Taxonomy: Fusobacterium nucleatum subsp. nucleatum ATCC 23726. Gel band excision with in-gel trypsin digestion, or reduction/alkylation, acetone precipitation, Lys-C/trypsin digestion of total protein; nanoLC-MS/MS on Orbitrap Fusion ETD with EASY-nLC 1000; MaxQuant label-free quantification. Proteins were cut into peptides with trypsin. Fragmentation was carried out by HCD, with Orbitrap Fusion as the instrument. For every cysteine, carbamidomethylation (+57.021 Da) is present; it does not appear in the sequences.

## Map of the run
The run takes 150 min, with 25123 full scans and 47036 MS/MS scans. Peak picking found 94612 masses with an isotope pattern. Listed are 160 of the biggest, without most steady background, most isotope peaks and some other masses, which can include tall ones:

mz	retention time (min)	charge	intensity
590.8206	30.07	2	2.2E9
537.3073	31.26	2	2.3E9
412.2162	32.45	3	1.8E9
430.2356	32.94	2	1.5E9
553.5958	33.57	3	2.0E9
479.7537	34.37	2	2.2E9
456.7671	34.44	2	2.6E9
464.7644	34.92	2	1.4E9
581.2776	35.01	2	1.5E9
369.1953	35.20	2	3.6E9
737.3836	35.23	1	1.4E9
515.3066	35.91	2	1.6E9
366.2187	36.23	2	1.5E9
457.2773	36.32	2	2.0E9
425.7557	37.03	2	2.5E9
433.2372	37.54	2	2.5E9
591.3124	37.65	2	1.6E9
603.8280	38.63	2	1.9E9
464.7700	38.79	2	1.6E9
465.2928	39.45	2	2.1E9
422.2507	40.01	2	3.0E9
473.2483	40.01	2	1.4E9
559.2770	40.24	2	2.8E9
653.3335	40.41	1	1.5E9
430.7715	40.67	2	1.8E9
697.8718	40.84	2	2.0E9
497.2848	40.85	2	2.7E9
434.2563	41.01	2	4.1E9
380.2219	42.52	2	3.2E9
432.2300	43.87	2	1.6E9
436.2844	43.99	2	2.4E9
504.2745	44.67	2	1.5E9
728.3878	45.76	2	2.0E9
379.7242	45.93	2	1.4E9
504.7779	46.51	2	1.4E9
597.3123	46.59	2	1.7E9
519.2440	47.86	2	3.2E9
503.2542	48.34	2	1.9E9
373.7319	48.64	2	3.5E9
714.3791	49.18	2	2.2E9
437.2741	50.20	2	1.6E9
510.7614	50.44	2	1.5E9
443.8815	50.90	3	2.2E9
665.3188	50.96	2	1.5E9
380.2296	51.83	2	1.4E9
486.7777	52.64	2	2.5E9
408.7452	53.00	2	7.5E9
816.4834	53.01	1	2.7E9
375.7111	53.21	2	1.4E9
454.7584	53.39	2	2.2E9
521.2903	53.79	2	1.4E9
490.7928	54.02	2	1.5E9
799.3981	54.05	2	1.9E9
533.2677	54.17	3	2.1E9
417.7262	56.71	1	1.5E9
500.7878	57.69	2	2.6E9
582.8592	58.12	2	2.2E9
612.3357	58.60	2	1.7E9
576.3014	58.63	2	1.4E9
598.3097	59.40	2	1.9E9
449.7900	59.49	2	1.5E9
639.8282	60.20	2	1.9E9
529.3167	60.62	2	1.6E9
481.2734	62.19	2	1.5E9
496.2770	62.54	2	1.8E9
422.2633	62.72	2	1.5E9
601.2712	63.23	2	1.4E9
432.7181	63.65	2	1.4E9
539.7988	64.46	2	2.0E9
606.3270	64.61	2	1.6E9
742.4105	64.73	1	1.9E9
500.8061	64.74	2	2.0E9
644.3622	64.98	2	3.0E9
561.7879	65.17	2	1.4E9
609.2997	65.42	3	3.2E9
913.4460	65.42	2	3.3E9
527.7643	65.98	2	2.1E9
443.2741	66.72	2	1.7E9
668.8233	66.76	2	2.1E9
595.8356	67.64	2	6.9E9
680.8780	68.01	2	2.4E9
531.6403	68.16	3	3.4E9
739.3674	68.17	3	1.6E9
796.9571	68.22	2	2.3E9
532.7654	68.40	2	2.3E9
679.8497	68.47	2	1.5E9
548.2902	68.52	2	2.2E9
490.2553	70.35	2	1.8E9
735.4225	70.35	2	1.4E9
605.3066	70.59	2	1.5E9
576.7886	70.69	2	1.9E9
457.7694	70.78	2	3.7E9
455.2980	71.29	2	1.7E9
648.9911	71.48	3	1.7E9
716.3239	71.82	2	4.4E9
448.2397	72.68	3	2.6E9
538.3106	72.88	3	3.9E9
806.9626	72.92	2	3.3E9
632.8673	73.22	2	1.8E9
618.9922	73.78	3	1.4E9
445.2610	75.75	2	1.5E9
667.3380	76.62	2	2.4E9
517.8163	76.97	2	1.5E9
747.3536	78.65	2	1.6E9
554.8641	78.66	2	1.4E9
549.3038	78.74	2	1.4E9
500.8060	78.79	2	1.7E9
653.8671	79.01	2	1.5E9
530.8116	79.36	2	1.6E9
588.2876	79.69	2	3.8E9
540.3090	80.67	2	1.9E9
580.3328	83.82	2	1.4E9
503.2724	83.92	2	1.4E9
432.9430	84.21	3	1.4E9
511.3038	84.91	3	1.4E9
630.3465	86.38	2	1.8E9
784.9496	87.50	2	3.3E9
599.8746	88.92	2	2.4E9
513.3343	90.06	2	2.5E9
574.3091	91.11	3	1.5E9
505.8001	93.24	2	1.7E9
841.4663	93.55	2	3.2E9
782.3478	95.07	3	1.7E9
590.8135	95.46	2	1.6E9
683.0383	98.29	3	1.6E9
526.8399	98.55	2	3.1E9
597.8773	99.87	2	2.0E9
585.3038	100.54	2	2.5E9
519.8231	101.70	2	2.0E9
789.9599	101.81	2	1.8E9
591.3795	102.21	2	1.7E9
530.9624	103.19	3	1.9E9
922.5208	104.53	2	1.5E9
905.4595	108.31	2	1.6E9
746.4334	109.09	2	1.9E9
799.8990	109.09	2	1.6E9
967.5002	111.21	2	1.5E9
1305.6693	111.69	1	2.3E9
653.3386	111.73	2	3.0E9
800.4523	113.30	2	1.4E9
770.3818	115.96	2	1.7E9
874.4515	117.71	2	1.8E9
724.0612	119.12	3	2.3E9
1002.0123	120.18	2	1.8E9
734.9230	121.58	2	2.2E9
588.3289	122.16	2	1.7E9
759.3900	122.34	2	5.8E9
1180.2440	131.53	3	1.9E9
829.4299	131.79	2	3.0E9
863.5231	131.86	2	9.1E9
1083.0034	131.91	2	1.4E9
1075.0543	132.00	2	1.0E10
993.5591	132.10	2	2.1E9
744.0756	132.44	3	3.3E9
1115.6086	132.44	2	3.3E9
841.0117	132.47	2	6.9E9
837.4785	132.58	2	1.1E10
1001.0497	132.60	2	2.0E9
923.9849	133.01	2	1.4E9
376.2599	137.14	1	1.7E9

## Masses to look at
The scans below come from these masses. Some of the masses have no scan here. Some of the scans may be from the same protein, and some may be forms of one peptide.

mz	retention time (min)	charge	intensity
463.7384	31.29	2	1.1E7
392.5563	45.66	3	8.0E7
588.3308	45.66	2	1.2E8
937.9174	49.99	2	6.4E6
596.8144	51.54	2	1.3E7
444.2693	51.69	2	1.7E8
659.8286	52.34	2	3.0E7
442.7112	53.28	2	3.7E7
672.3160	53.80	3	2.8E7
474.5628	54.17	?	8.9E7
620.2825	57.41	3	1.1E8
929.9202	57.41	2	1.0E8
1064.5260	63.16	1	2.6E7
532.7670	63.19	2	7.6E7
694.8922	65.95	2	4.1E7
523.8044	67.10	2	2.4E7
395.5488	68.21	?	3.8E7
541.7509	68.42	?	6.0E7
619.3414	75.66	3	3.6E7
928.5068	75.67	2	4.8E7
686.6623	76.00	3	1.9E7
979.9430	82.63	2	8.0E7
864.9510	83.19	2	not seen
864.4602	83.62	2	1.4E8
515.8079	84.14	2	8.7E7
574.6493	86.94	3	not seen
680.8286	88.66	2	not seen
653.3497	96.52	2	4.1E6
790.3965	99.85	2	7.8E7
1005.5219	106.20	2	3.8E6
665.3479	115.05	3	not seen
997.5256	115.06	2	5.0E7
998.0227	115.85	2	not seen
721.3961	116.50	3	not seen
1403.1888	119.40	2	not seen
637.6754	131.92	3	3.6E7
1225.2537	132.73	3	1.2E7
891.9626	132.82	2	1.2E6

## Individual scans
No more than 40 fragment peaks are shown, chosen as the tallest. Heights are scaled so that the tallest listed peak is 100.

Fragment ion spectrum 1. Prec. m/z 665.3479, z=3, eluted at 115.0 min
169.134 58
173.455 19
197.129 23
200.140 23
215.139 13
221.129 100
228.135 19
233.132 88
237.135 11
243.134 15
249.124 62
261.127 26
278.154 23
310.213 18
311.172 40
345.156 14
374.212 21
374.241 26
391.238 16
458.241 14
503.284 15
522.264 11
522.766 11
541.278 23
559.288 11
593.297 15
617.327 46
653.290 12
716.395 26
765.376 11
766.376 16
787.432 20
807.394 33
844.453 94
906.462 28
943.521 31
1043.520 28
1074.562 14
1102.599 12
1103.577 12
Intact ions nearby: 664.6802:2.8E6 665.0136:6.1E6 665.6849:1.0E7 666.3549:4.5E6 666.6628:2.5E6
What each peak is: {"221.129": "a_2", "844.453": "y_9", "249.124": "b_2", "617.327": "y_6", "311.172": "int(PVN)", "943.521": "y_10", "716.395": "y_7", "374.241": "y_4", "787.432": "y_8", "228.135": "int(VGA)", "310.213": "int(LPV)", "503.284": "y_5", "1074.562": "y_11", "458.241": "int(PVNF)", "559.288": "int(PVNFT)"}
Likeliest peptide: TFLPVNFTMVGAVNEGGIK
Assignment confidence: fairly confident
Also possible: n/a
From: Lipoprotein (HMPREF0397_0096, D5RA61)
Likely interfering peptide: M(+15.99)LLEYGLIHVVDSDLMK, 3+, precursor 664.68. Ions: b_2 261.127, y_2 278.154, b_3 374.212, y_3 391.238, y_5 593.297, y_7 807.394, y_8 906.462, y_9 1043.520

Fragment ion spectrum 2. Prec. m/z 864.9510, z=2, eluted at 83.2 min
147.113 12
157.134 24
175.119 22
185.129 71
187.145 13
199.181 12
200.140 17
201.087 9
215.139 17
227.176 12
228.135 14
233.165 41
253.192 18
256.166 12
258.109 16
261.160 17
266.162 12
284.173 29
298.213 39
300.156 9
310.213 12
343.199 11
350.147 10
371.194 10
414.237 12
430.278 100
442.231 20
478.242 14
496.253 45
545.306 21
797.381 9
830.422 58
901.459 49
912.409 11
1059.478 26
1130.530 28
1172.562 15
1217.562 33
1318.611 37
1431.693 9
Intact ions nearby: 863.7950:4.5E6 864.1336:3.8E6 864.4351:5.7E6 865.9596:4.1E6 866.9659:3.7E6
What each peak is: {"430.278": "y_4", "185.129": "b_2", "830.422": "y_8", "901.459": "y_9", "298.213": "b_3", "1318.611": "y_14", "1217.562": "y_13", "1130.530": "y_12", "157.134": "a_2", "175.119": "y_1", "545.306": "y_5", "215.139": "int(LT)", "258.109": "int(N(+0.98)AA)", "187.145": "int(LT-CO)", "227.176": "int(IL)", "256.166": "int(AAI)", "199.181": "int(IL-CO)", "371.194": "int(N(+0.98)AAI)", "1431.693": "y_15"}
Likeliest peptide: LAILTSGGDAPGMN(+0.98)AAIR
Assignment confidence: confident
Also possible: n/a
From: ATP-dependent 6-phosphofructokinase (pfkA, Q8RG98)

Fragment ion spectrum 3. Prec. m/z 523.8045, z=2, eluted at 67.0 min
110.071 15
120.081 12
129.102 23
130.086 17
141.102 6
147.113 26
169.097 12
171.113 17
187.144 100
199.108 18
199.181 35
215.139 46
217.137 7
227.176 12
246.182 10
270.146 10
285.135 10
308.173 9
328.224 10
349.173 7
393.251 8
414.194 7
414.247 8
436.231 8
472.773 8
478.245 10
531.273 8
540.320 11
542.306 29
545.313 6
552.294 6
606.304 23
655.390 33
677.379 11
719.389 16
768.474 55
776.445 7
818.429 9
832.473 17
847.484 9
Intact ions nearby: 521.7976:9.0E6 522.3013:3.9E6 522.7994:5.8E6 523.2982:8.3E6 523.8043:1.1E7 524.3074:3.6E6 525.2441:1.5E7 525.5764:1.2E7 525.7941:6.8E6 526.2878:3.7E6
What each peak is: {"187.144": "a_2", "768.474": "y_7-CH4SO", "215.139": "b_2", "655.390": "y_6-CH4SO", "542.306": "y_5-CH4SO", "606.304": "y_5", "832.473": "y_7", "719.389": "y_6", "478.245": "y_4", "328.224": "b_3", "414.247": "y_4-CH4SO"}
Likeliest peptide: TILIQVM(+15.99)GR
Assignment confidence: confident
Also possible: n/a
From: ATP-dependent 6-phosphofructokinase (pfkA, Q8RG98)

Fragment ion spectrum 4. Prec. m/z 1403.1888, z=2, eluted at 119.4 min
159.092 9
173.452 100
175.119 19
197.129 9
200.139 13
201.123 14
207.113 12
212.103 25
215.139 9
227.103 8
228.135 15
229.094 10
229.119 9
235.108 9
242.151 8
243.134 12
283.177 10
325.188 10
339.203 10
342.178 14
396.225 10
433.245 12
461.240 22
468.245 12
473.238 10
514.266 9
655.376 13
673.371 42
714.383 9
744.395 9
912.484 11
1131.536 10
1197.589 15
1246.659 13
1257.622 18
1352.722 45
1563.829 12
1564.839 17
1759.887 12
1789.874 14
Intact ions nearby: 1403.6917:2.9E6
What each peak is: {"673.371": "y_6", "1246.659": "y_11"}
Likeliest peptide: NSTNPAGISMEATGNISMILEPNLAMK isolated at M+1
Assignment confidence: tentative
Also possible: NLAKEGMTMLIVTHEM(+15.99)GFARNVGNR (doubtful)
From: Lipoprotein (HMPREF0397_0096, D5RA61), if the peptide is right

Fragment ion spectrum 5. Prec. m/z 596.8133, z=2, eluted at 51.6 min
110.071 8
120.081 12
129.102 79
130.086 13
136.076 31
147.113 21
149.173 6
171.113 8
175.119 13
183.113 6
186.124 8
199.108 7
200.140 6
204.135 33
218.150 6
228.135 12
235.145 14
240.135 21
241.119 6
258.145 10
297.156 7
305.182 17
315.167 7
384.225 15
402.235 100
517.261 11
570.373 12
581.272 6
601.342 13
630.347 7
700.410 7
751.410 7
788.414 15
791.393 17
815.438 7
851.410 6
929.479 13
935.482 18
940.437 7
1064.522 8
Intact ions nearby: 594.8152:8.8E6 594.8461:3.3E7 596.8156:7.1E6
What each peak is: {"402.235": "y_4", "129.102": "y_1-H2O", "204.135": "y_2", "240.135": "b_2-H2O", "147.113": "y_1", "935.482": "y_9", "791.393": "b_7", "305.182": "y_3", "384.225": "y_4-H2O", "788.414": "y_8", "130.086": "y_1-NH3", "120.081": "imm F", "517.261": "y_5", "258.145": "b_2", "171.113": "int(PT-CO)", "1064.522": "y_10", "186.124": "y_2-H2O", "199.108": "int(PT)", "630.347": "y_6", "241.119": "b_2-NH3"}
Likeliest peptide: KEFSALDPTGK
Assignment confidence: confident
Also possible: n/a
From: Lipoprotein (HMPREF0397_0096, D5RA61)
Likely interfering peptide: VYNDVAQLNR, 2+, precursor 596.31. Ions: y_1 175.119, y_5 601.342, y_6 700.410, y_7 815.438, y_8 929.479

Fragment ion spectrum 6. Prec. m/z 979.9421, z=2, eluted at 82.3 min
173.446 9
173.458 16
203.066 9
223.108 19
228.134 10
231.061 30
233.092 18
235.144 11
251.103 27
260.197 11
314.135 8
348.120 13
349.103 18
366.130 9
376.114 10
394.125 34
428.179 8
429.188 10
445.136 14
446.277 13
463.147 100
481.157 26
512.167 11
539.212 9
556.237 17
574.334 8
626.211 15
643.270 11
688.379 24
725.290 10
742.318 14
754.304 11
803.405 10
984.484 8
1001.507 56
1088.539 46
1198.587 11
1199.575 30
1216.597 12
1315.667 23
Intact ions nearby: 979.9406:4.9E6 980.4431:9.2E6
What each peak is: {"463.147": "b_4-H2O", "1001.507": "y_8", "1088.539": "y_9", "394.125": "b_3", "231.061": "b_2", "1199.575": "y_10-NH3", "251.103": "int(YS)", "481.157": "b_4", "688.379": "y_5", "1315.667": "y_11", "223.108": "int(YS-CO)", "233.092": "int(YS-H2O)", "556.237": "int(PTDNQ)", "626.211": "b_5-H2O", "742.318": "int(PTDNQW)", "446.277": "y_3", "1216.597": "y_10", "260.197": "y_2", "1198.587": "y_10-H2O", "228.134": "int(VQ)", "803.405": "y_6", "376.114": "b_3-H2O", "429.188": "int(NQW)", "366.130": "a_3", "203.066": "a_2", "984.484": "y_8-NH3", "574.334": "y_4", "428.179": "int(PTDN)", "314.135": "int(PTD)"}
Likeliest peptide: DDYSYVQSPTDNQWIK
Assignment confidence: confident
Also possible: n/a
From: Lipoprotein (HMPREF0397_0096, D5RA61)

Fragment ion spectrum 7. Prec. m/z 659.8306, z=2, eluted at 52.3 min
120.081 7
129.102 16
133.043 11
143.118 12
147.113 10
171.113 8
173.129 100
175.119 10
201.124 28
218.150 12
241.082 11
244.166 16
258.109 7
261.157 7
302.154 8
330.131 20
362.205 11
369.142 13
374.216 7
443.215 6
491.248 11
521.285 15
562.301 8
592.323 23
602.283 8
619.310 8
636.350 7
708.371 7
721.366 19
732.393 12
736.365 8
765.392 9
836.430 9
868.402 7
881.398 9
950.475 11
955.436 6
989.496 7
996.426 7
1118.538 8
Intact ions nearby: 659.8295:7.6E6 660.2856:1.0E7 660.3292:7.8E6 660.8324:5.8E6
What each peak is: {"173.129": "a_2", "201.124": "b_2", "129.102": "y_1-H2O", "732.393": "y_6", "362.205": "y_3", "491.248": "y_4", "147.113": "y_1", "602.283": "y_5-NH3", "1118.538": "y_9", "619.310": "y_5", "261.157": "y_2", "989.496": "y_8", "258.109": "int(EQ)"}
Likeliest peptide: SIEEQLQETNK
Assignment confidence: confident
Also possible: n/a
From: Lipoprotein (HMPREF0397_0096, D5RA61)

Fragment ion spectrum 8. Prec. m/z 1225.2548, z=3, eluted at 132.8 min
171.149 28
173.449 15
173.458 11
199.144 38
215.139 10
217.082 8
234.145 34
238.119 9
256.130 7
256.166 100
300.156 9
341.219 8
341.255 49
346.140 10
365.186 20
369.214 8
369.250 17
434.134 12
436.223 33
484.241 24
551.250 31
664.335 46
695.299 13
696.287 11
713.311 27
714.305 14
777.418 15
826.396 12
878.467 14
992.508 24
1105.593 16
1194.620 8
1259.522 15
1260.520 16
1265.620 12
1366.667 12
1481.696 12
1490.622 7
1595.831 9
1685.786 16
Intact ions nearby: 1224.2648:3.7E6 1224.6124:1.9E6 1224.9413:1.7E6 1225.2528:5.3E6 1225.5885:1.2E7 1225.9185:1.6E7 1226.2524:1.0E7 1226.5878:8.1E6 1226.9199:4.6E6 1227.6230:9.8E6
What each peak is: {"256.166": "b_3", "341.255": "a_4", "664.335": "y_6", "199.144": "b_2", "234.145": "y_2", "436.223": "y_4", "551.250": "y_5", "171.149": "a_2", "992.508": "y_9", "484.241": "int(PGTID)", "365.186": "y_3", "369.250": "b_4", "1105.593": "y_10", "1685.786": "y_15", "777.418": "y_7", "878.467": "y_8", "1265.620": "y_11", "1366.667": "y_12", "434.134": "int(CGTD)", "1481.696": "y_13", "215.139": "int(TI)", "300.156": "int(LDA)", "238.119": "int(PGT-H2O)", "369.214": "int(IPGT)", "217.082": "int(TD)", "256.130": "int(PGT)"}
Likeliest peptide: VVGIPGTIDNDICGTDFTLGFDTCLNTILDAMSK
Assignment confidence: confident
Also possible: n/a
From: ATP-dependent 6-phosphofructokinase (pfkA, Q8RG98)

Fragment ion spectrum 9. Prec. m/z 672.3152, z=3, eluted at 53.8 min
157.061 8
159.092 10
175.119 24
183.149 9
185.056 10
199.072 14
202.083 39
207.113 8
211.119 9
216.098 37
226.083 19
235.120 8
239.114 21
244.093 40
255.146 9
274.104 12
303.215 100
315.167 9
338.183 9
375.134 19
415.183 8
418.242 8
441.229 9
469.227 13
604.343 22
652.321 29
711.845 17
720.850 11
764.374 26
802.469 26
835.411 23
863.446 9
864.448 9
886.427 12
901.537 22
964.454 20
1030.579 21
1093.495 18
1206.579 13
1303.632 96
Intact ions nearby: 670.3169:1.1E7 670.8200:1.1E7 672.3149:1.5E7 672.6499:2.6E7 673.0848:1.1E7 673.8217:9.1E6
What each peak is: {"303.215": "y_2", "1303.632": "y_11", "244.093": "b_2", "216.098": "a_2", "652.321": "y_11++", "764.374": "y_6", "175.119": "y_1", "835.411": "y_7", "604.343": "y_5", "239.114": "int(TH)", "964.454": "y_8", "226.083": "b_2-H2O", "375.134": "b_3", "1093.495": "y_9", "711.845": "y_12-H2O++", "469.227": "int(MVTH)", "1206.579": "y_10", "886.427": "y_15++", "720.850": "y_12++", "211.119": "int(TH-CO)", "338.183": "int(VTH)", "418.242": "y_3", "235.120": "int(HP)"}
Likeliest peptide: NEMVTHPLEEACSVDKR
Assignment confidence: confident
Also possible: n/a
From: ATP-dependent 6-phosphofructokinase (pfkA, Q8RG98)
Likely interfering peptide: SNIEVGEEVIKK, 2+, precursor 672.87. Ions: b_2 202.083, b_3 315.167, y_7 802.469, y_8 901.537, y_9 1030.579

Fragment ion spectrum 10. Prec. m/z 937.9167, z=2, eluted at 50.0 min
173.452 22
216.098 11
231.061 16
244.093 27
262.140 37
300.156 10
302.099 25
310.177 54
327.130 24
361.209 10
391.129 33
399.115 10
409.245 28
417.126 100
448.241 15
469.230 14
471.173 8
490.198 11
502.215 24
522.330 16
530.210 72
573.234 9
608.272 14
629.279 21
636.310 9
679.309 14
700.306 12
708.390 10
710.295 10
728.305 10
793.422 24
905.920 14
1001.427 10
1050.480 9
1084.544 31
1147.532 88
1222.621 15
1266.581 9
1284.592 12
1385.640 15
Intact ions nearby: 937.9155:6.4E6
What each peak is: {"1147.532": "y_10", "262.140": "y_2", "391.129": "b_3", "244.093": "b_2", "327.130": "b_3-CH4SO", "448.241": "y_4", "1385.640": "y_12", "679.309": "y_6", "608.272": "y_5", "905.920": "precursor-CH4SO++", "469.230": "int(PLEE)", "1284.592": "y_11", "700.306": "a_6", "216.098": "a_2", "490.198": "b_4", "710.295": "b_6-H2O", "361.209": "y_3", "728.305": "b_6", "1266.581": "y_11-H2O", "573.234": "b_5-H2O", "1050.480": "y_9"}
Likeliest peptide: NEM(+15.99)VTHPLEEACSVDK
Assignment confidence: confident
Also possible: n/a
From: ATP-dependent 6-phosphofructokinase (pfkA, Q8RG98)

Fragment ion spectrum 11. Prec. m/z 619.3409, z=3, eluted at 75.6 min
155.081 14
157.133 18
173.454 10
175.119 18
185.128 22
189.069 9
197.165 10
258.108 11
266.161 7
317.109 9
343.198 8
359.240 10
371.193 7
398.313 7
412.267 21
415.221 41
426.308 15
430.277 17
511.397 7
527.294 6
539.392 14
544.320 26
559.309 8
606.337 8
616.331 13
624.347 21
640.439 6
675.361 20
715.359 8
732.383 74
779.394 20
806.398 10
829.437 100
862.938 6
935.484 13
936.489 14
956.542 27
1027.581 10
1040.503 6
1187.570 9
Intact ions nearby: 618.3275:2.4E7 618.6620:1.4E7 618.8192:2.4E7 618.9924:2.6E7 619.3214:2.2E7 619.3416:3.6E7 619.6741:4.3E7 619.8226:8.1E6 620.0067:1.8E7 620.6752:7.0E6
What each peak is: {"829.437": "y_8", "732.383": "y_7", "415.221": "y_8++", "956.542": "b_10", "544.320": "y_5", "185.128": "int(LA)", "412.267": "y_4-H2O", "675.361": "y_6", "175.119": "y_1", "157.133": "int(LA-CO)", "430.277": "y_4", "426.308": "b_4", "155.081": "int(PG)", "539.392": "b_5", "359.240": "y_3", "1027.581": "b_11", "317.109": "int(SGGD)", "715.359": "y_7-NH3", "511.397": "a_5", "398.313": "a_4", "527.294": "y_5-NH3", "640.439": "b_6"}
Likeliest peptide: KLAILTSGGDAPGMNAAIR
Assignment confidence: confident
Also possible: n/a
From: ATP-dependent 6-phosphofructokinase (pfkA, Q8RG98)
Likely interfering peptide: MGIGVYGPSLDK, 2+, precursor 618.82. Ions: b_2 189.069, y_5 559.309, y_6 616.331, y_7 779.394, y_9 935.484

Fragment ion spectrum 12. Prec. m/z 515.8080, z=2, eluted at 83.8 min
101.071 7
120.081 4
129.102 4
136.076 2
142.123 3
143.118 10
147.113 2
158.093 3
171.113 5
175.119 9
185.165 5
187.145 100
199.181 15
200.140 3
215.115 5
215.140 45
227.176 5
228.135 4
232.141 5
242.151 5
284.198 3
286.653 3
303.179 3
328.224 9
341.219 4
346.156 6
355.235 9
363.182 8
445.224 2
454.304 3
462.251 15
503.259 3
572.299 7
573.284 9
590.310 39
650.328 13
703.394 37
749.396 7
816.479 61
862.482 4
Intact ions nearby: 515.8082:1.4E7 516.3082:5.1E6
Relative to scan 3, this peptide measures about 15.99 Da lighter. Shared peaks include that scan's b_2 and b_3. Moved by the same mass: scan 3's y_4 to 462.251, y_5 to 590.310, y_6 to 703.394, y_7 to 816.479.
What each peak is: {"187.145": "a_2", "816.479": "y_7", "215.140": "b_2", "590.310": "y_5", "703.394": "y_6", "199.181": "int(IL-CO)", "462.251": "y_4", "355.235": "int(LIQ)", "328.224": "b_3", "175.119": "y_1", "573.284": "y_5-NH3", "363.182": "y_3", "101.071": "imm Q", "346.156": "y_3-NH3", "242.151": "int(IQ)", "227.176": "int(IL)", "215.115": "y_2-NH3", "232.141": "y_2", "341.219": "int(IQV)", "228.135": "int(QV)", "158.093": "y_1-NH3", "454.304": "int(LIQV)", "200.140": "int(QV-CO)", "445.224": "y_4-NH3"}
Likeliest peptide: TILIQVMGR
Assignment confidence: confident
Also possible: n/a
From: ATP-dependent 6-phosphofructokinase (pfkA, Q8RG98)

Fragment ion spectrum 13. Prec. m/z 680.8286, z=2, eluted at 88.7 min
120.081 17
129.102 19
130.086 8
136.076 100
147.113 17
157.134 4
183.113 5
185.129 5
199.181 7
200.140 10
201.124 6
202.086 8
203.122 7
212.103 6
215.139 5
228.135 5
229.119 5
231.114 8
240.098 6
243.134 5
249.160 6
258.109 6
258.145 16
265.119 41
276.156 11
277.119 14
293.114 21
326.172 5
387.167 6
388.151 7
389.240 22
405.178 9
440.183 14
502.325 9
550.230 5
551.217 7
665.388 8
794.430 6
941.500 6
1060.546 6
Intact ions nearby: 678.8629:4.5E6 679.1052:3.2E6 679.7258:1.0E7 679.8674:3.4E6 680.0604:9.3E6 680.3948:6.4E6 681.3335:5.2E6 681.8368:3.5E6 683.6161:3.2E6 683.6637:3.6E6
What each peak is: none made
Likeliest peptide: unknown
Some peaks fit a peptide that may have been co-isolated: YEQFEYILEK, 2+, precursor 681.34. Ions: y_1 147.113, y_2 276.156, b_2 293.114, y_3 389.240, y_4 502.325, y_5 665.388, y_6 794.430, y_7 941.500

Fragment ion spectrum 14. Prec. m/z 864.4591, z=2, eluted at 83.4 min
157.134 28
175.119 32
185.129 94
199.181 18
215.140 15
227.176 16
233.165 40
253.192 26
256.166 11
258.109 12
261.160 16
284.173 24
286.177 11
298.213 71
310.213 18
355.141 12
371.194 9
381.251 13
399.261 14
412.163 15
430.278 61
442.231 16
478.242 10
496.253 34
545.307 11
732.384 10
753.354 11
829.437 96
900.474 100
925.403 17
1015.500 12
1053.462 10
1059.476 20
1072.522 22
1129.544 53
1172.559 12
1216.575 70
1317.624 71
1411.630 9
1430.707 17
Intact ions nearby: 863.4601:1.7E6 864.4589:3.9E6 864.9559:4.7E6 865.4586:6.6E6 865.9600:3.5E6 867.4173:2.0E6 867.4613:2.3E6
Relative to scan 2, this peptide measures about 0.98 Da lighter. Recurring here: scan 2's b_2, b_3, y_1 and y_4. Moved by the same mass: that scan's y_8 to 829.437, y_9 to 900.474, y_12 to 1129.544, y_13 to 1216.575, y_14 to 1317.624.
What each peak is: {"900.474": "y_9", "829.437": "y_8", "185.129": "b_2", "298.213": "b_3", "1317.624": "y_14", "1216.575": "y_13", "430.278": "y_4", "1129.544": "y_12", "175.119": "y_1", "157.134": "a_2", "1072.522": "y_11", "199.181": "int(IL-CO)", "1430.707": "y_15", "442.231": "y_9-NH3++", "227.176": "int(IL)", "215.140": "int(LT)", "399.261": "int(AILT)", "1015.500": "y_10", "256.166": "int(AAI)", "732.384": "y_7"}
Likeliest peptide: LAILTSGGDAPGMNAAIR
Assignment confidence: confident
Also possible: n/a
From: ATP-dependent 6-phosphofructokinase (pfkA, Q8RG98)

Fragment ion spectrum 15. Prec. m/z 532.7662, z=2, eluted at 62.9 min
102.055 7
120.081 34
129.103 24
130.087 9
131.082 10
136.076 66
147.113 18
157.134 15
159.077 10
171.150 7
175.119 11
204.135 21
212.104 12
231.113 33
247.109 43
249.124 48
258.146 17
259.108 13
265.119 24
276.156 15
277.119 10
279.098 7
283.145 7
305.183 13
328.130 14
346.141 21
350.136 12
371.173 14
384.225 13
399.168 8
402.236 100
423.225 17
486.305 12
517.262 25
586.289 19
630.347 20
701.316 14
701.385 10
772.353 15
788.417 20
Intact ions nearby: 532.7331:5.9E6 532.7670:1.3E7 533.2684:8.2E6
Against scan 5, the neutral mass is about 128.09 Da lighter. The peaks in common include scan 5's y_1, y_2, y_3, y_4, y_5, y_6 and y_8.
What each peak is: {"402.236": "y_4", "249.124": "a_2", "120.081": "imm F", "517.262": "y_5", "129.103": "y_1-H2O", "346.141": "b_3-H2O", "204.135": "y_2", "630.347": "y_6", "788.417": "y_8", "147.113": "y_1", "384.225": "y_4-H2O", "305.183": "y_3", "259.108": "b_2-H2O", "131.082": "int(SA-CO)", "159.077": "int(SA)", "701.385": "y_7", "277.119": "b_2", "130.087": "y_1-NH3", "102.055": "a_1"}
Likeliest peptide: EFSALDPTGK
Assignment confidence: confident
Also possible: n/a
From: Lipoprotein (HMPREF0397_0096, D5RA61)
Likely interfering peptide: EYADYFEK, 2+, precursor 532.73. Ions: y_2 276.156, y_3 423.225, y_4 586.289, y_5 701.316, y_6 772.353

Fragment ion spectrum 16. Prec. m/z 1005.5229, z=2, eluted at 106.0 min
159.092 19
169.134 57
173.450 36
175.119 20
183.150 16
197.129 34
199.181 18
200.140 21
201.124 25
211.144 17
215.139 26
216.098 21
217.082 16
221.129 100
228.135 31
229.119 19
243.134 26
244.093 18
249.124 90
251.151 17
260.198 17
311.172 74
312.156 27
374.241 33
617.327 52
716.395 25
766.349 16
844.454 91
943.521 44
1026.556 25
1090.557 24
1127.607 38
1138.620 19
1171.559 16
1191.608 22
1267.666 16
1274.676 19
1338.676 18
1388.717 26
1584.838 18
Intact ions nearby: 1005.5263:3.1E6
Compared with scan 1, the neutral mass is about 16.01 Da heavier. Recurring here: scan 1's b_2, y_4, y_6, y_7, y_9 and y_10. Moved by the same mass: scan 1's y_11 to 1090.557.
What each peak is: {"221.129": "a_2", "844.454": "y_9", "249.124": "b_2", "311.172": "int(PVN)", "169.134": "int(PV-CO)", "617.327": "y_6", "943.521": "y_10", "1127.607": "y_12-CH4SO", "197.129": "int(PV)", "374.241": "y_4", "228.135": "int(VGA)", "1388.717": "y_14-CH4SO", "1026.556": "y_11-CH4SO", "716.395": "y_7", "1090.557": "y_11", "1191.608": "y_12", "216.098": "int(NE-CO)", "1274.676": "y_13-CH4SO", "1338.676": "y_13", "1584.838": "y_16-CH4SO", "244.093": "int(NE)", "211.144": "int(LP)", "260.198": "y_2", "183.150": "int(LP-CO)"}
Likeliest peptide: TFLPVNFTM(+15.99)VGAVNEGGIK
Assignment confidence: confident
Also possible: n/a
From: Lipoprotein (HMPREF0397_0096, D5RA61)

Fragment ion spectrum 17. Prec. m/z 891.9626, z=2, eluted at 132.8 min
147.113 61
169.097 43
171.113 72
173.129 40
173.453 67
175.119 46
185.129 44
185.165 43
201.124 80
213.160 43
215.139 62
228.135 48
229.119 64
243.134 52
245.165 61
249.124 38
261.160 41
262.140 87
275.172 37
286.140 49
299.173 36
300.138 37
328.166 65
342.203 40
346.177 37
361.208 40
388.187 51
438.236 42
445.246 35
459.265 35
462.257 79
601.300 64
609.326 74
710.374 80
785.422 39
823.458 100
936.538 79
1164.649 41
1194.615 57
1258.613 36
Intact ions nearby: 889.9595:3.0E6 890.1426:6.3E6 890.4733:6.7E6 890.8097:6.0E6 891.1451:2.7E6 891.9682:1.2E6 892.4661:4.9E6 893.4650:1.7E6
What each peak is: {"823.458": "y_7", "262.140": "y_2", "710.374": "y_6", "462.257": "y_4", "936.538": "y_8", "609.326": "y_5", "171.113": "b_2", "147.113": "y_1", "286.140": "b_3", "1164.649": "y_10", "342.203": "int(DLI)", "361.208": "y_3"}
Likeliest peptide: GLDGFEDLILTFTVDK
Assignment confidence: confident
Also possible: n/a
From: Lipoprotein (HMPREF0397_0096, D5RA61)

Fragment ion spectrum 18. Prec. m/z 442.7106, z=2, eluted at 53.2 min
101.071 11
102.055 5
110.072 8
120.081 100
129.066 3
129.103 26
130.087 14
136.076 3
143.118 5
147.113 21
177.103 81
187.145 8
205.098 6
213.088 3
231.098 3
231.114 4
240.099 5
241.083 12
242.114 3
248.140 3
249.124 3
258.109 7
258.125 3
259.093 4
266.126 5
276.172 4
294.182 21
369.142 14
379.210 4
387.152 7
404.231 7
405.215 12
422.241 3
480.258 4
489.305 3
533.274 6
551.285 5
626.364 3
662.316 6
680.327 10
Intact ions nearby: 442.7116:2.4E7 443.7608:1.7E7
What each peak is: {"120.081": "imm F", "177.103": "a_2", "129.103": "y_1-H2O", "294.182": "y_2", "147.113": "y_1", "130.087": "y_1-NH3", "369.142": "int(EEQ-H2O)", "241.083": "int(EE-H2O)", "405.215": "y_3-NH3", "101.071": "imm Q", "680.327": "y_5", "258.109": "int(EQ)", "387.152": "int(EEQ)", "404.231": "y_3-H2O", "205.098": "b_2", "533.274": "y_4-H2O", "662.316": "y_5-H2O", "551.285": "y_4", "240.099": "int(EQ-H2O)", "102.055": "imm E", "259.093": "int(EE)", "276.172": "y_2-H2O", "422.241": "y_3", "231.098": "int(EE-CO)"}
Likeliest peptide: GFEEQFK
Assignment confidence: fairly confident
Also possible: n/a
From: Lipoprotein (HMPREF0397_0096, D5RA61)

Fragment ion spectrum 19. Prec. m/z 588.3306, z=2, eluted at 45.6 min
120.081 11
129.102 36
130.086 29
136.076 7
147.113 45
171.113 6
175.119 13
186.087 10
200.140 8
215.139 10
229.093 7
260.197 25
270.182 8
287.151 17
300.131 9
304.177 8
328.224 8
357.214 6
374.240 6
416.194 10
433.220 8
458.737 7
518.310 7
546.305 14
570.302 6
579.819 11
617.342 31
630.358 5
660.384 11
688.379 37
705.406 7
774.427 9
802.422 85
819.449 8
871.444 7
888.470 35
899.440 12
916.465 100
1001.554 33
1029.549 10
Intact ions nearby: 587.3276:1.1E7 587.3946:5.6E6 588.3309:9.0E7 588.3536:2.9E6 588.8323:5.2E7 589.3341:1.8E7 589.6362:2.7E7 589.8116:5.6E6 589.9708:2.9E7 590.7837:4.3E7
What each peak is: {"916.465": "b_8", "802.422": "b_7", "147.113": "y_1", "688.379": "b_6", "129.102": "y_1-H2O", "888.470": "a_8", "1001.554": "a_9", "617.342": "b_5", "130.086": "y_1-NH3", "260.197": "y_2", "287.151": "b_2-NH3", "546.305": "b_4", "899.440": "b_8-NH3", "579.819": "precursor-NH3++", "660.384": "a_6", "120.081": "imm F", "186.087": "int(AN)", "416.194": "b_3-NH3", "1029.549": "b_9", "774.427": "a_7", "300.131": "int(ANN)", "304.177": "b_2", "433.220": "b_3", "518.310": "a_4", "229.093": "int(NN)", "458.737": "b_8++", "374.240": "y_3", "357.214": "y_3-NH3", "630.358": "y_6"}
Likeliest peptide: FREIAANNLK
Assignment confidence: confident
Also possible: n/a
From: ATP-dependent 6-phosphofructokinase (pfkA, Q8RG98)

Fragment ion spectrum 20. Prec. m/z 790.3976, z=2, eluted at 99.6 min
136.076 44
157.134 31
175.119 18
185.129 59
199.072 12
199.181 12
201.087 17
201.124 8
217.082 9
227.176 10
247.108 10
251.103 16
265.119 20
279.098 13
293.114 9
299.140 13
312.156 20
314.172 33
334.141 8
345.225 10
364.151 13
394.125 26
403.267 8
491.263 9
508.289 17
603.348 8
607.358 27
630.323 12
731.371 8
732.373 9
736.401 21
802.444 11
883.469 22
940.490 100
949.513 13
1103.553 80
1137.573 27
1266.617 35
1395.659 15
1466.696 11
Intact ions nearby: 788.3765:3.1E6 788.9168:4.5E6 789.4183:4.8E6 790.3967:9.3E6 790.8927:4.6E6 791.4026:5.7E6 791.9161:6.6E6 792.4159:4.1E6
What each peak is: {"940.490": "y_8", "1103.553": "y_9", "185.129": "b_2", "136.076": "imm Y", "1266.617": "y_10", "314.172": "b_3", "157.134": "a_2", "607.358": "y_5", "883.469": "y_7", "736.401": "y_6", "265.119": "int(EY-CO)", "175.119": "y_1", "201.087": "int(AE)", "508.289": "y_4", "1395.659": "y_11", "364.151": "int(AEY)", "1466.696": "y_12", "345.225": "y_3", "491.263": "y_4-NH3", "293.114": "int(EY)", "334.141": "int(GFE)"}
Likeliest peptide: IAEYYGFEVYGIR
Assignment confidence: confident
Also possible: n/a
From: ATP-dependent 6-phosphofructokinase (pfkA, Q8RG98)
Likely interfering peptide: ESLIGMFAQAEAGKK, 2+, precursor 790.41. Ions: b_2 217.082, y_4 403.267, y_6 603.348, y_8 802.444, y_9 949.513, y_11 1137.573

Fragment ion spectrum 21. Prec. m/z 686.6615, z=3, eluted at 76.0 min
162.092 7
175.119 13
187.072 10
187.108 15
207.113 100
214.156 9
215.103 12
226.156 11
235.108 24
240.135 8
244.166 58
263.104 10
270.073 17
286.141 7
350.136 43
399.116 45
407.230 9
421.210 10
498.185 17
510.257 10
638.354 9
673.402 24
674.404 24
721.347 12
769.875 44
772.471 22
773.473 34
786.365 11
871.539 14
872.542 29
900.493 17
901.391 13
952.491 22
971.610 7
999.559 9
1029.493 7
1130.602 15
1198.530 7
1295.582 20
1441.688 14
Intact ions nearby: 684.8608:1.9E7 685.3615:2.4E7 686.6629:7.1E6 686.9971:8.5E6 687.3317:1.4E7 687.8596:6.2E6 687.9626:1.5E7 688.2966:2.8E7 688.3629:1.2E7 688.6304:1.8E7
What each peak is: none made
Likeliest peptide: not identified

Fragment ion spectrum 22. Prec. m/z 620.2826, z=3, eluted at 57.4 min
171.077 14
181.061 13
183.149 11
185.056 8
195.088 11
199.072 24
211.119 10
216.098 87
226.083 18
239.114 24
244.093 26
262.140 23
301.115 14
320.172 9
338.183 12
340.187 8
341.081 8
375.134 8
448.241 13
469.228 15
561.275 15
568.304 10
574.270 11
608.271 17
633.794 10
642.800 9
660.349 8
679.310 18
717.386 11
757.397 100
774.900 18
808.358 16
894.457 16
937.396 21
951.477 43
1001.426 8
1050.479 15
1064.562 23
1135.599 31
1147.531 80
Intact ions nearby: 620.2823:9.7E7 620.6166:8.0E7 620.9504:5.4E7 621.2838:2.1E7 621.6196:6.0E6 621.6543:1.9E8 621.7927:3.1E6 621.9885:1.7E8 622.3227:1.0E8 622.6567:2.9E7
Against scan 10, the neutral mass is about 15.99 Da lighter. Recurring here: that scan's b_2, y_2, y_4, y_5, y_6, y_9 and y_10. Shifted by that mass: that scan's b_3 to 375.134.
What each peak is: {"216.098": "a_2", "1147.531": "y_10", "244.093": "b_2", "239.114": "int(TH)", "262.140": "y_2", "937.396": "y_8", "226.083": "b_2-H2O", "679.310": "y_6", "608.271": "y_5", "808.358": "y_7", "469.228": "int(MVTH)", "1050.479": "y_9", "448.241": "y_4", "338.183": "int(VTH)", "574.270": "y_10++", "211.119": "int(TH-CO)", "633.794": "y_11-H2O++", "320.172": "int(VTH-H2O)", "642.800": "y_11++", "375.134": "b_3", "340.187": "int(PLE)"}
Likeliest peptide: NEMVTHPLEEACSVDK
Assignment confidence: confident
Also possible: n/a
From: ATP-dependent 6-phosphofructokinase (pfkA, Q8RG98)

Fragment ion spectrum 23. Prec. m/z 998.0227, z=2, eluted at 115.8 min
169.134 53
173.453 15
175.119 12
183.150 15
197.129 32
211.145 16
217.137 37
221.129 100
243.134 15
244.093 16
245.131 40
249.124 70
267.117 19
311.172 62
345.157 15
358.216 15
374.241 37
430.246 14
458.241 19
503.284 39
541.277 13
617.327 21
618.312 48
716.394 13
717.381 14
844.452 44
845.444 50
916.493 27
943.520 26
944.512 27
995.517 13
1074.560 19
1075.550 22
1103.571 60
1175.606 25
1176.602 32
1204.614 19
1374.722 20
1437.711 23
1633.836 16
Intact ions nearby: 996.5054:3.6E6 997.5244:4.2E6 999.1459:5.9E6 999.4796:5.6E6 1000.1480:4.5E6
Relative to scan 1, this peptide measures about 1.01 Da heavier. Shared peaks include that scan's b_2, y_4 and y_5. Shifted by that mass: scan 1's y_9 to 845.444, y_10 to 944.512, y_11 to 1075.550.
What each peak is: {"221.129": "a_2", "249.124": "b_2", "311.172": "int(PVN)", "169.134": "int(PV-CO)", "845.444": "y_9", "618.312": "y_6", "503.284": "y_5", "374.241": "y_4", "1176.602": "y_12", "197.129": "int(PV)", "944.512": "y_10", "1437.711": "y_14", "1075.550": "y_11", "458.241": "int(PVNF)", "1633.836": "y_16", "211.145": "int(LP)", "244.093": "int(EGG)", "183.150": "int(LP-CO)", "358.216": "int(FLP)", "717.381": "y_7"}
Likeliest peptide: TFLPVNFTMVGAVN(+0.98)EGGIK
Assignment confidence: fairly confident
Also possible: n/a
From: Lipoprotein (HMPREF0397_0096, D5RA61)

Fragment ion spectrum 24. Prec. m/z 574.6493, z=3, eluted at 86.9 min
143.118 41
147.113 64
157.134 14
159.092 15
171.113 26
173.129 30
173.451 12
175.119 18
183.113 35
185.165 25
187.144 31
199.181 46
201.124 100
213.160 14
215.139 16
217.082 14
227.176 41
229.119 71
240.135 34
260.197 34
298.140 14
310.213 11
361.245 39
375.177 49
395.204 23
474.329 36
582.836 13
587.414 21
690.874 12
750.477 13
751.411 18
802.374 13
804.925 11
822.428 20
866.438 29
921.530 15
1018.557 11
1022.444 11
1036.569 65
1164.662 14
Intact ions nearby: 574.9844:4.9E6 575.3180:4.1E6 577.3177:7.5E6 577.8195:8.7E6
What each peak is: {"201.124": "a_2", "229.119": "b_2", "1036.569": "y_9", "147.113": "y_1", "199.181": "int(LL-CO)", "227.176": "int(LL)", "361.245": "y_3", "474.329": "y_4", "260.197": "y_2", "187.144": "int(LT-CO)", "587.414": "y_5", "215.139": "int(LT)", "1164.662": "y_10", "217.082": "int(SE)", "582.836": "y_10++", "750.477": "y_6", "690.874": "y_12++", "1018.557": "y_9-H2O", "804.925": "y_14++"}
Likeliest peptide: IDLSEKDGNYLLTIK
Assignment confidence: confident
Also possible: n/a
From: Lipoprotein (HMPREF0397_0096, D5RA61)

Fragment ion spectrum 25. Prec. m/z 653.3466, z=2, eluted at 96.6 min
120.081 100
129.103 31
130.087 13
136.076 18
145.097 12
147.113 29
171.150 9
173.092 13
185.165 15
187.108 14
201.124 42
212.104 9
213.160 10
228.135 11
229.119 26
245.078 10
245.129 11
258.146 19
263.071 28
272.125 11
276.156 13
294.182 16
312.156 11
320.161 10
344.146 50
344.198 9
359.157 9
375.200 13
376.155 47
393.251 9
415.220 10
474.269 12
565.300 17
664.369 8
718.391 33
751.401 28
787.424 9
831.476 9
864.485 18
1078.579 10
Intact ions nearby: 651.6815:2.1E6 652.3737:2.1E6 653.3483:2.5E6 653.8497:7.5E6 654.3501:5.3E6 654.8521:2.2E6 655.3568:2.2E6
What each peak is: {"120.081": "imm F", "376.155": "b_3", "718.391": "y_6", "129.103": "y_1-H2O", "147.113": "y_1", "263.071": "b_2", "375.200": "y_3", "130.087": "y_1-NH3", "474.269": "y_4", "312.156": "b_3-CH4SO", "831.476": "y_7", "344.198": "int(PFV)"}
Likeliest peptide: M(+15.99)DLVIPFVNNK
Assignment confidence: confident
Also possible: n/a
From: Lipoprotein (HMPREF0397_0096, D5RA61)
Likely interfering peptide: VEDVLSVGDVFK, 2+, precursor 653.85. Ions: b_2 229.119, y_2 294.182, b_3 344.146, y_3 393.251, y_5 565.300, y_6 664.369, y_7 751.401, y_8 864.485, y_10 1078.579

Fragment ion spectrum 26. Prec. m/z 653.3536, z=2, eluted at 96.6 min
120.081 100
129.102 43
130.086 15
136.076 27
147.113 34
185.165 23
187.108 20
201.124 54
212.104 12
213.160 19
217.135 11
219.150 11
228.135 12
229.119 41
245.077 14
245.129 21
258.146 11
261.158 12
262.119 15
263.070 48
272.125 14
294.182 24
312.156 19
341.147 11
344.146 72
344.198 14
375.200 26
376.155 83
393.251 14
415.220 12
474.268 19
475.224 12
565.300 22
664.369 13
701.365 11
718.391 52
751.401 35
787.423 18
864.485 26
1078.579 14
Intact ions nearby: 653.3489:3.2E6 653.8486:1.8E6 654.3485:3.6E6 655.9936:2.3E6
Same precursor as scan 25 and at about the same time. Recurring here: scan 25's b_2, b_3, y_1, y_3, y_4 and y_6.
What each peak is: {"120.081": "imm F", "376.155": "b_3", "718.391": "y_6", "263.070": "b_2", "129.102": "y_1-H2O", "147.113": "y_1", "375.200": "y_3", "474.268": "y_4", "312.156": "b_3-CH4SO", "130.086": "y_1-NH3", "344.198": "int(PFV)", "475.224": "b_4", "261.158": "y_2", "701.365": "y_6-NH3"}
Likeliest peptide: M(+15.99)DLVIPFVNNK
Assignment confidence: fairly confident
Also possible: n/a
From: Lipoprotein (HMPREF0397_0096, D5RA61)

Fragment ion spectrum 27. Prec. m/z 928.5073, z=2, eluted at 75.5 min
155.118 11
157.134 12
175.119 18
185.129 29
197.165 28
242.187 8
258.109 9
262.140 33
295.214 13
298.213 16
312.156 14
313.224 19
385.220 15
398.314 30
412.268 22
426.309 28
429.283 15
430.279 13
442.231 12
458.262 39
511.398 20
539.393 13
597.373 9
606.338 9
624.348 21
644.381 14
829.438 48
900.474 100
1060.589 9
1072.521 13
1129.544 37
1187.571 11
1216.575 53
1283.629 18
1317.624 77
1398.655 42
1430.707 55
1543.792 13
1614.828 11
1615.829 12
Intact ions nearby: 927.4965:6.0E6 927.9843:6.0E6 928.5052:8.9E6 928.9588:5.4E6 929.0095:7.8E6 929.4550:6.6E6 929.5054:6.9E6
Same neutral mass as scan 11, at another charge and at about the same time. Shared peaks include that scan's b_4, b_5, y_1, y_4 and y_8.
What each peak is: {"900.474": "y_9", "1317.624": "y_14", "1430.707": "y_15", "1216.575": "y_13", "829.438": "y_8", "1129.544": "y_12", "398.314": "a_4", "185.129": "int(LA)", "426.309": "b_4", "412.268": "y_4-H2O", "511.398": "a_5", "313.224": "b_3", "175.119": "y_1", "298.213": "int(LAI)", "1543.792": "y_16", "430.279": "y_4", "539.393": "b_5", "1072.521": "y_11", "295.214": "b_3-H2O", "157.134": "int(LA-CO)", "442.231": "y_9-NH3++", "1615.829": "y_17 M+1", "1614.828": "y_17", "242.187": "b_2"}
Likeliest peptide: KLAILTSGGDAPGMNAAIR
Assignment confidence: confident
Also possible: n/a
From: ATP-dependent 6-phosphofructokinase (pfkA, Q8RG98)
Likely interfering peptide: RLDLVYSASYDDPVDK, 2+, precursor 928.46. Ions: y_2 262.140, b_3 385.220, y_4 458.262, b_5 597.373, b_11 1283.629, b_12 1398.655

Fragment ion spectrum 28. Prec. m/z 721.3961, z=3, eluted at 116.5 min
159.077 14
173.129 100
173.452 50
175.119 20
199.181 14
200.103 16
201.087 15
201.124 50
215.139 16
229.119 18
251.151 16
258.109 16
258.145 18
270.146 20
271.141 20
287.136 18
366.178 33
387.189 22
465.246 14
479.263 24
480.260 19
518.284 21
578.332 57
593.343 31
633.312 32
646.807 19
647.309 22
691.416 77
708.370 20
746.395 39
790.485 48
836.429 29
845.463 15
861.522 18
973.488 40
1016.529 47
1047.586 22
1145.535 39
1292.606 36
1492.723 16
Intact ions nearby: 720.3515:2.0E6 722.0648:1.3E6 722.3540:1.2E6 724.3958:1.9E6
What each peak is: {"691.416": "b_6", "578.332": "b_5", "201.124": "int(DI-CO)", "790.485": "b_7", "1016.529": "y_9", "746.395": "y_6", "366.178": "b_3", "633.312": "y_5", "593.343": "b_12-H2O++", "479.263": "b_4", "387.189": "y_3-H2O", "1047.586": "b_10", "518.284": "y_4", "271.141": "int(VGN)", "480.260": "y_8++", "258.145": "y_2-H2O", "229.119": "int(DI)", "861.522": "b_8", "258.109": "int(AEG)", "251.151": "b_2", "845.463": "y_7", "201.087": "int(AE)", "465.246": "int(HDIV)"}
Likeliest peptide: LHDIVLVAEGVGNVLDIEEK
Assignment confidence: confident
Also possible: n/a
From: ATP-dependent 6-phosphofructokinase (pfkA, Q8RG98)

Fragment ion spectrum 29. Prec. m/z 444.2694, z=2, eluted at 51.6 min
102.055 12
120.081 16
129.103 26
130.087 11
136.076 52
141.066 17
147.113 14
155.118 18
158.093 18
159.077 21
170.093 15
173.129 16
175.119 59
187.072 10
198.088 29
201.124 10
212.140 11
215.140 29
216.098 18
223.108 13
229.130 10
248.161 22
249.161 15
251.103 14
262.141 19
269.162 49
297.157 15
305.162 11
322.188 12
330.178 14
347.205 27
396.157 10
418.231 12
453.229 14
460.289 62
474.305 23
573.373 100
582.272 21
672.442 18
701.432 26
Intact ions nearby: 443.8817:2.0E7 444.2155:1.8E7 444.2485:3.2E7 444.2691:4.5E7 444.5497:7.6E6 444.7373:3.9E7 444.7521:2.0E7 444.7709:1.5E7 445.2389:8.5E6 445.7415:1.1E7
What each peak is: {"573.373": "y_5", "460.289": "y_4", "175.119": "y_1", "198.088": "b_3-H2O", "215.140": "int(LT)", "347.205": "y_3", "159.077": "int(GT)", "216.098": "b_3", "672.442": "y_6", "158.093": "y_1-NH3", "141.066": "int(GT-H2O)", "173.129": "int(TV-CO)", "297.157": "b_4-H2O", "330.178": "y_3-NH3", "229.130": "y_2-NH3", "201.124": "int(TV)"}
Likeliest peptide: GGTVLLTAR
Assignment confidence: confident
Also possible: n/a
From: ATP-dependent 6-phosphofructokinase (pfkA, Q8RG98)

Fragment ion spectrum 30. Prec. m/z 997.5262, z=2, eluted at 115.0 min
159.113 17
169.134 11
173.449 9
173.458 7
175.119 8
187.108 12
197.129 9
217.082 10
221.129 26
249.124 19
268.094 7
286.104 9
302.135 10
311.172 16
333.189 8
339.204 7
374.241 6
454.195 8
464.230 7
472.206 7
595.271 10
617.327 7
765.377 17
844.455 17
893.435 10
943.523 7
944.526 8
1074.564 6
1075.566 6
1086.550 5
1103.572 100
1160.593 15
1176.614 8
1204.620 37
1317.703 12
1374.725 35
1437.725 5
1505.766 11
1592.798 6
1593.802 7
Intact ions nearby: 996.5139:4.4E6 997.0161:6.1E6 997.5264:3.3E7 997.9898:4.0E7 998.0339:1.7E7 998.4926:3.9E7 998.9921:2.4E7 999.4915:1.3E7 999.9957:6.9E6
Same neutral mass as scan 1, in a different charge state and at about the same time. Shared peaks include scan 1's b_2, y_4, y_6, y_9, y_10 and y_11.
What each peak is: {"221.129": "a_2", "249.124": "b_2", "844.455": "y_9", "944.526": "y_10 M+1", "617.327": "y_6", "943.523": "y_10", "1075.566": "y_11 M+1", "374.241": "y_4", "1074.564": "y_11"}
Likeliest peptide: TFLPVNFTMVGAVNEGGIK
Assignment confidence: fairly confident
Also possible: n/a
From: Lipoprotein (HMPREF0397_0096, D5RA61)

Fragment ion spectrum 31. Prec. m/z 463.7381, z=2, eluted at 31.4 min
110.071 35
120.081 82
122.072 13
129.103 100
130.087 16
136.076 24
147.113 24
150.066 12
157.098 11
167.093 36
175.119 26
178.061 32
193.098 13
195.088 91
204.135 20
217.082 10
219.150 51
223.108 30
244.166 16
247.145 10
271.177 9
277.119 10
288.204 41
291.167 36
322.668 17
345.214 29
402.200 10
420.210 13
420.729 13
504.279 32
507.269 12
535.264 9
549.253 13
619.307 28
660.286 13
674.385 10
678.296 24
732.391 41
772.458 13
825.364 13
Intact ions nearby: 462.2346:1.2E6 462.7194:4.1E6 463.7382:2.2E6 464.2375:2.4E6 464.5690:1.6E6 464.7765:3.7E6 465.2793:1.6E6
What each peak is: {"195.088": "b_2", "732.391": "y_6", "288.204": "y_2", "167.093": "a_2", "110.071": "imm H", "504.279": "y_4", "619.307": "y_5", "175.119": "y_1", "271.177": "y_2-NH3"}
Likeliest peptide: GHIN(+0.98)SEIR
Assignment confidence: confident
Also possible: n/a
From: ATP-dependent 6-phosphofructokinase (pfkA, Q8RG98)

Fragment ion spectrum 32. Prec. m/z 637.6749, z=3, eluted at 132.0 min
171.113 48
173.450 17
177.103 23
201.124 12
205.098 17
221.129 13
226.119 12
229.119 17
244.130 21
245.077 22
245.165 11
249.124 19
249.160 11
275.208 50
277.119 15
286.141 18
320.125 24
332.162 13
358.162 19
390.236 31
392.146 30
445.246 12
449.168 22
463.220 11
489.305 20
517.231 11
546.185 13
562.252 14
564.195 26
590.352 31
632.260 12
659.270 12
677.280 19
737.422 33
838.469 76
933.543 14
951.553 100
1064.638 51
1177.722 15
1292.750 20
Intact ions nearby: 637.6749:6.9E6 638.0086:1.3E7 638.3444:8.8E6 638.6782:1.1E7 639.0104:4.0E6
Relative to scan 17, the neutral mass is about 128.09 Da heavier. The peaks in common include scan 17's b_2 and b_3. Shifted by that mass: scan 17's y_1 to 275.208 (y_2 here), y_2 to 390.236 (y_3 here), y_3 to 489.305 (y_4 here), y_4 to 590.352 (y_5 here), y_5 to 737.422 (y_6 here).
What each peak is: {"951.553": "y_8", "838.469": "y_7", "1064.638": "y_9", "275.208": "y_2", "171.113": "b_2", "737.422": "y_6", "590.352": "y_5", "390.236": "y_3", "392.146": "int(FED)", "320.125": "int(DGF)", "177.103": "int(GF-CO)", "245.077": "int(ED)", "449.168": "int(DGFE)", "244.130": "int(DK)", "1292.750": "y_11", "489.305": "y_4", "249.124": "int(TF)", "358.162": "int(EDL)", "286.141": "b_3", "229.119": "int(LD)", "205.098": "int(GF)", "1177.722": "y_10", "277.119": "int(FE)", "933.543": "y_8-H2O", "221.129": "int(TF-CO)", "201.124": "int(TV)", "463.220": "int(FTVD)"}
Likeliest peptide: GLDGFEDLILTFTVDKK
Assignment confidence: confident
Also possible: n/a
From: Lipoprotein (HMPREF0397_0096, D5RA61)

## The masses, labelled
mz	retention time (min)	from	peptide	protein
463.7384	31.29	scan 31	GHIN(+0.98)SEIR	pfkA
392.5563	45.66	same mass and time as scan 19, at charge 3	FREIAANNLK	pfkA
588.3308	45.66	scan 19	FREIAANNLK	pfkA
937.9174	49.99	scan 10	NEM(+15.99)VTHPLEEACSVDK	pfkA
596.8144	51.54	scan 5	KEFSALDPTGK	Lipoprotein (D5RA61)
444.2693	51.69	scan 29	GGTVLLTAR	pfkA
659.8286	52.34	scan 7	SIEEQLQETNK	Lipoprotein (D5RA61)
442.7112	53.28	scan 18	GFEEQFK	Lipoprotein (D5RA61)
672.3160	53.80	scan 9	NEMVTHPLEEACSVDKR	pfkA
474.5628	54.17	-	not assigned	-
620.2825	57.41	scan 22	NEMVTHPLEEACSVDK	pfkA
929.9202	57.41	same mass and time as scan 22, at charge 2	NEMVTHPLEEACSVDK	pfkA
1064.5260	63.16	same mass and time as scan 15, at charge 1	EFSALDPTGK	Lipoprotein (D5RA61)
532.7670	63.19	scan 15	EFSALDPTGK	Lipoprotein (D5RA61)
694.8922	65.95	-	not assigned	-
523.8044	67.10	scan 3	TILIQVM(+15.99)GR	pfkA
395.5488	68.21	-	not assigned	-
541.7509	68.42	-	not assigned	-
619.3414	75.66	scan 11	KLAILTSGGDAPGMNAAIR	pfkA
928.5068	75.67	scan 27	KLAILTSGGDAPGMNAAIR	pfkA
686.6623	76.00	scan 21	not assigned	-
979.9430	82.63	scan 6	DDYSYVQSPTDNQWIK	Lipoprotein (D5RA61)
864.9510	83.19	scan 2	LAILTSGGDAPGMN(+0.98)AAIR	pfkA
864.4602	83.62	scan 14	LAILTSGGDAPGMNAAIR	pfkA
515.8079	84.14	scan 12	TILIQVMGR	pfkA
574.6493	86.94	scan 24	IDLSEKDGNYLLTIK	Lipoprotein (D5RA61)
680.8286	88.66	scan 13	not assigned	-
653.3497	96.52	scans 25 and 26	M(+15.99)DLVIPFVNNK	Lipoprotein (D5RA61)
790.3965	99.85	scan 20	IAEYYGFEVYGIR	pfkA
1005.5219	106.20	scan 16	TFLPVNFTM(+15.99)VGAVNEGGIK	Lipoprotein (D5RA61)
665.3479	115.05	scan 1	TFLPVNFTMVGAVNEGGIK	Lipoprotein (D5RA61)
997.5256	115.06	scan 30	TFLPVNFTMVGAVNEGGIK	Lipoprotein (D5RA61)
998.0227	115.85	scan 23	TFLPVNFTMVGAVN(+0.98)EGGIK	Lipoprotein (D5RA61)
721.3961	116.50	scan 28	LHDIVLVAEGVGNVLDIEEK	pfkA
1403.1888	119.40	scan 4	NSTNPAGISMEATGNISMILEPNLAMK isolated at M+1 (uncertain)	Lipoprotein (D5RA61), if the peptide is right
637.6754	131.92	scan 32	GLDGFEDLILTFTVDKK	Lipoprotein (D5RA61)
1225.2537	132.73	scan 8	VVGIPGTIDNDICGTDFTLGFDTCLNTILDAMSK	pfkA
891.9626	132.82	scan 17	GLDGFEDLILTFTVDK	Lipoprotein (D5RA61)

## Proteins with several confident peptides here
- Scans 1, 5, 6, 7, 15, 16, 17, 18, 23, 24, 25, 26, 30 and 32: 10 peptides of Lipoprotein (HMPREF0397_0096, D5RA61). These scans cover residues 86-96, 103-118, 123-129, 149-163, 171-217 and 249-259 of its 273 residues. Scan 4 may belong here too.
- Scans 2, 3, 8, 9, 10, 11, 12, 14, 19, 20, 22, 27, 28, 29 and 31: 11 peptides of ATP-dependent 6-phosphofructokinase (pfkA, Q8RG98). These scans cover residues 4-22, 27-39, 65-73, 82-91, 121-154, 165-173, 216-235, 238-245 and 291-307 of its 322 residues.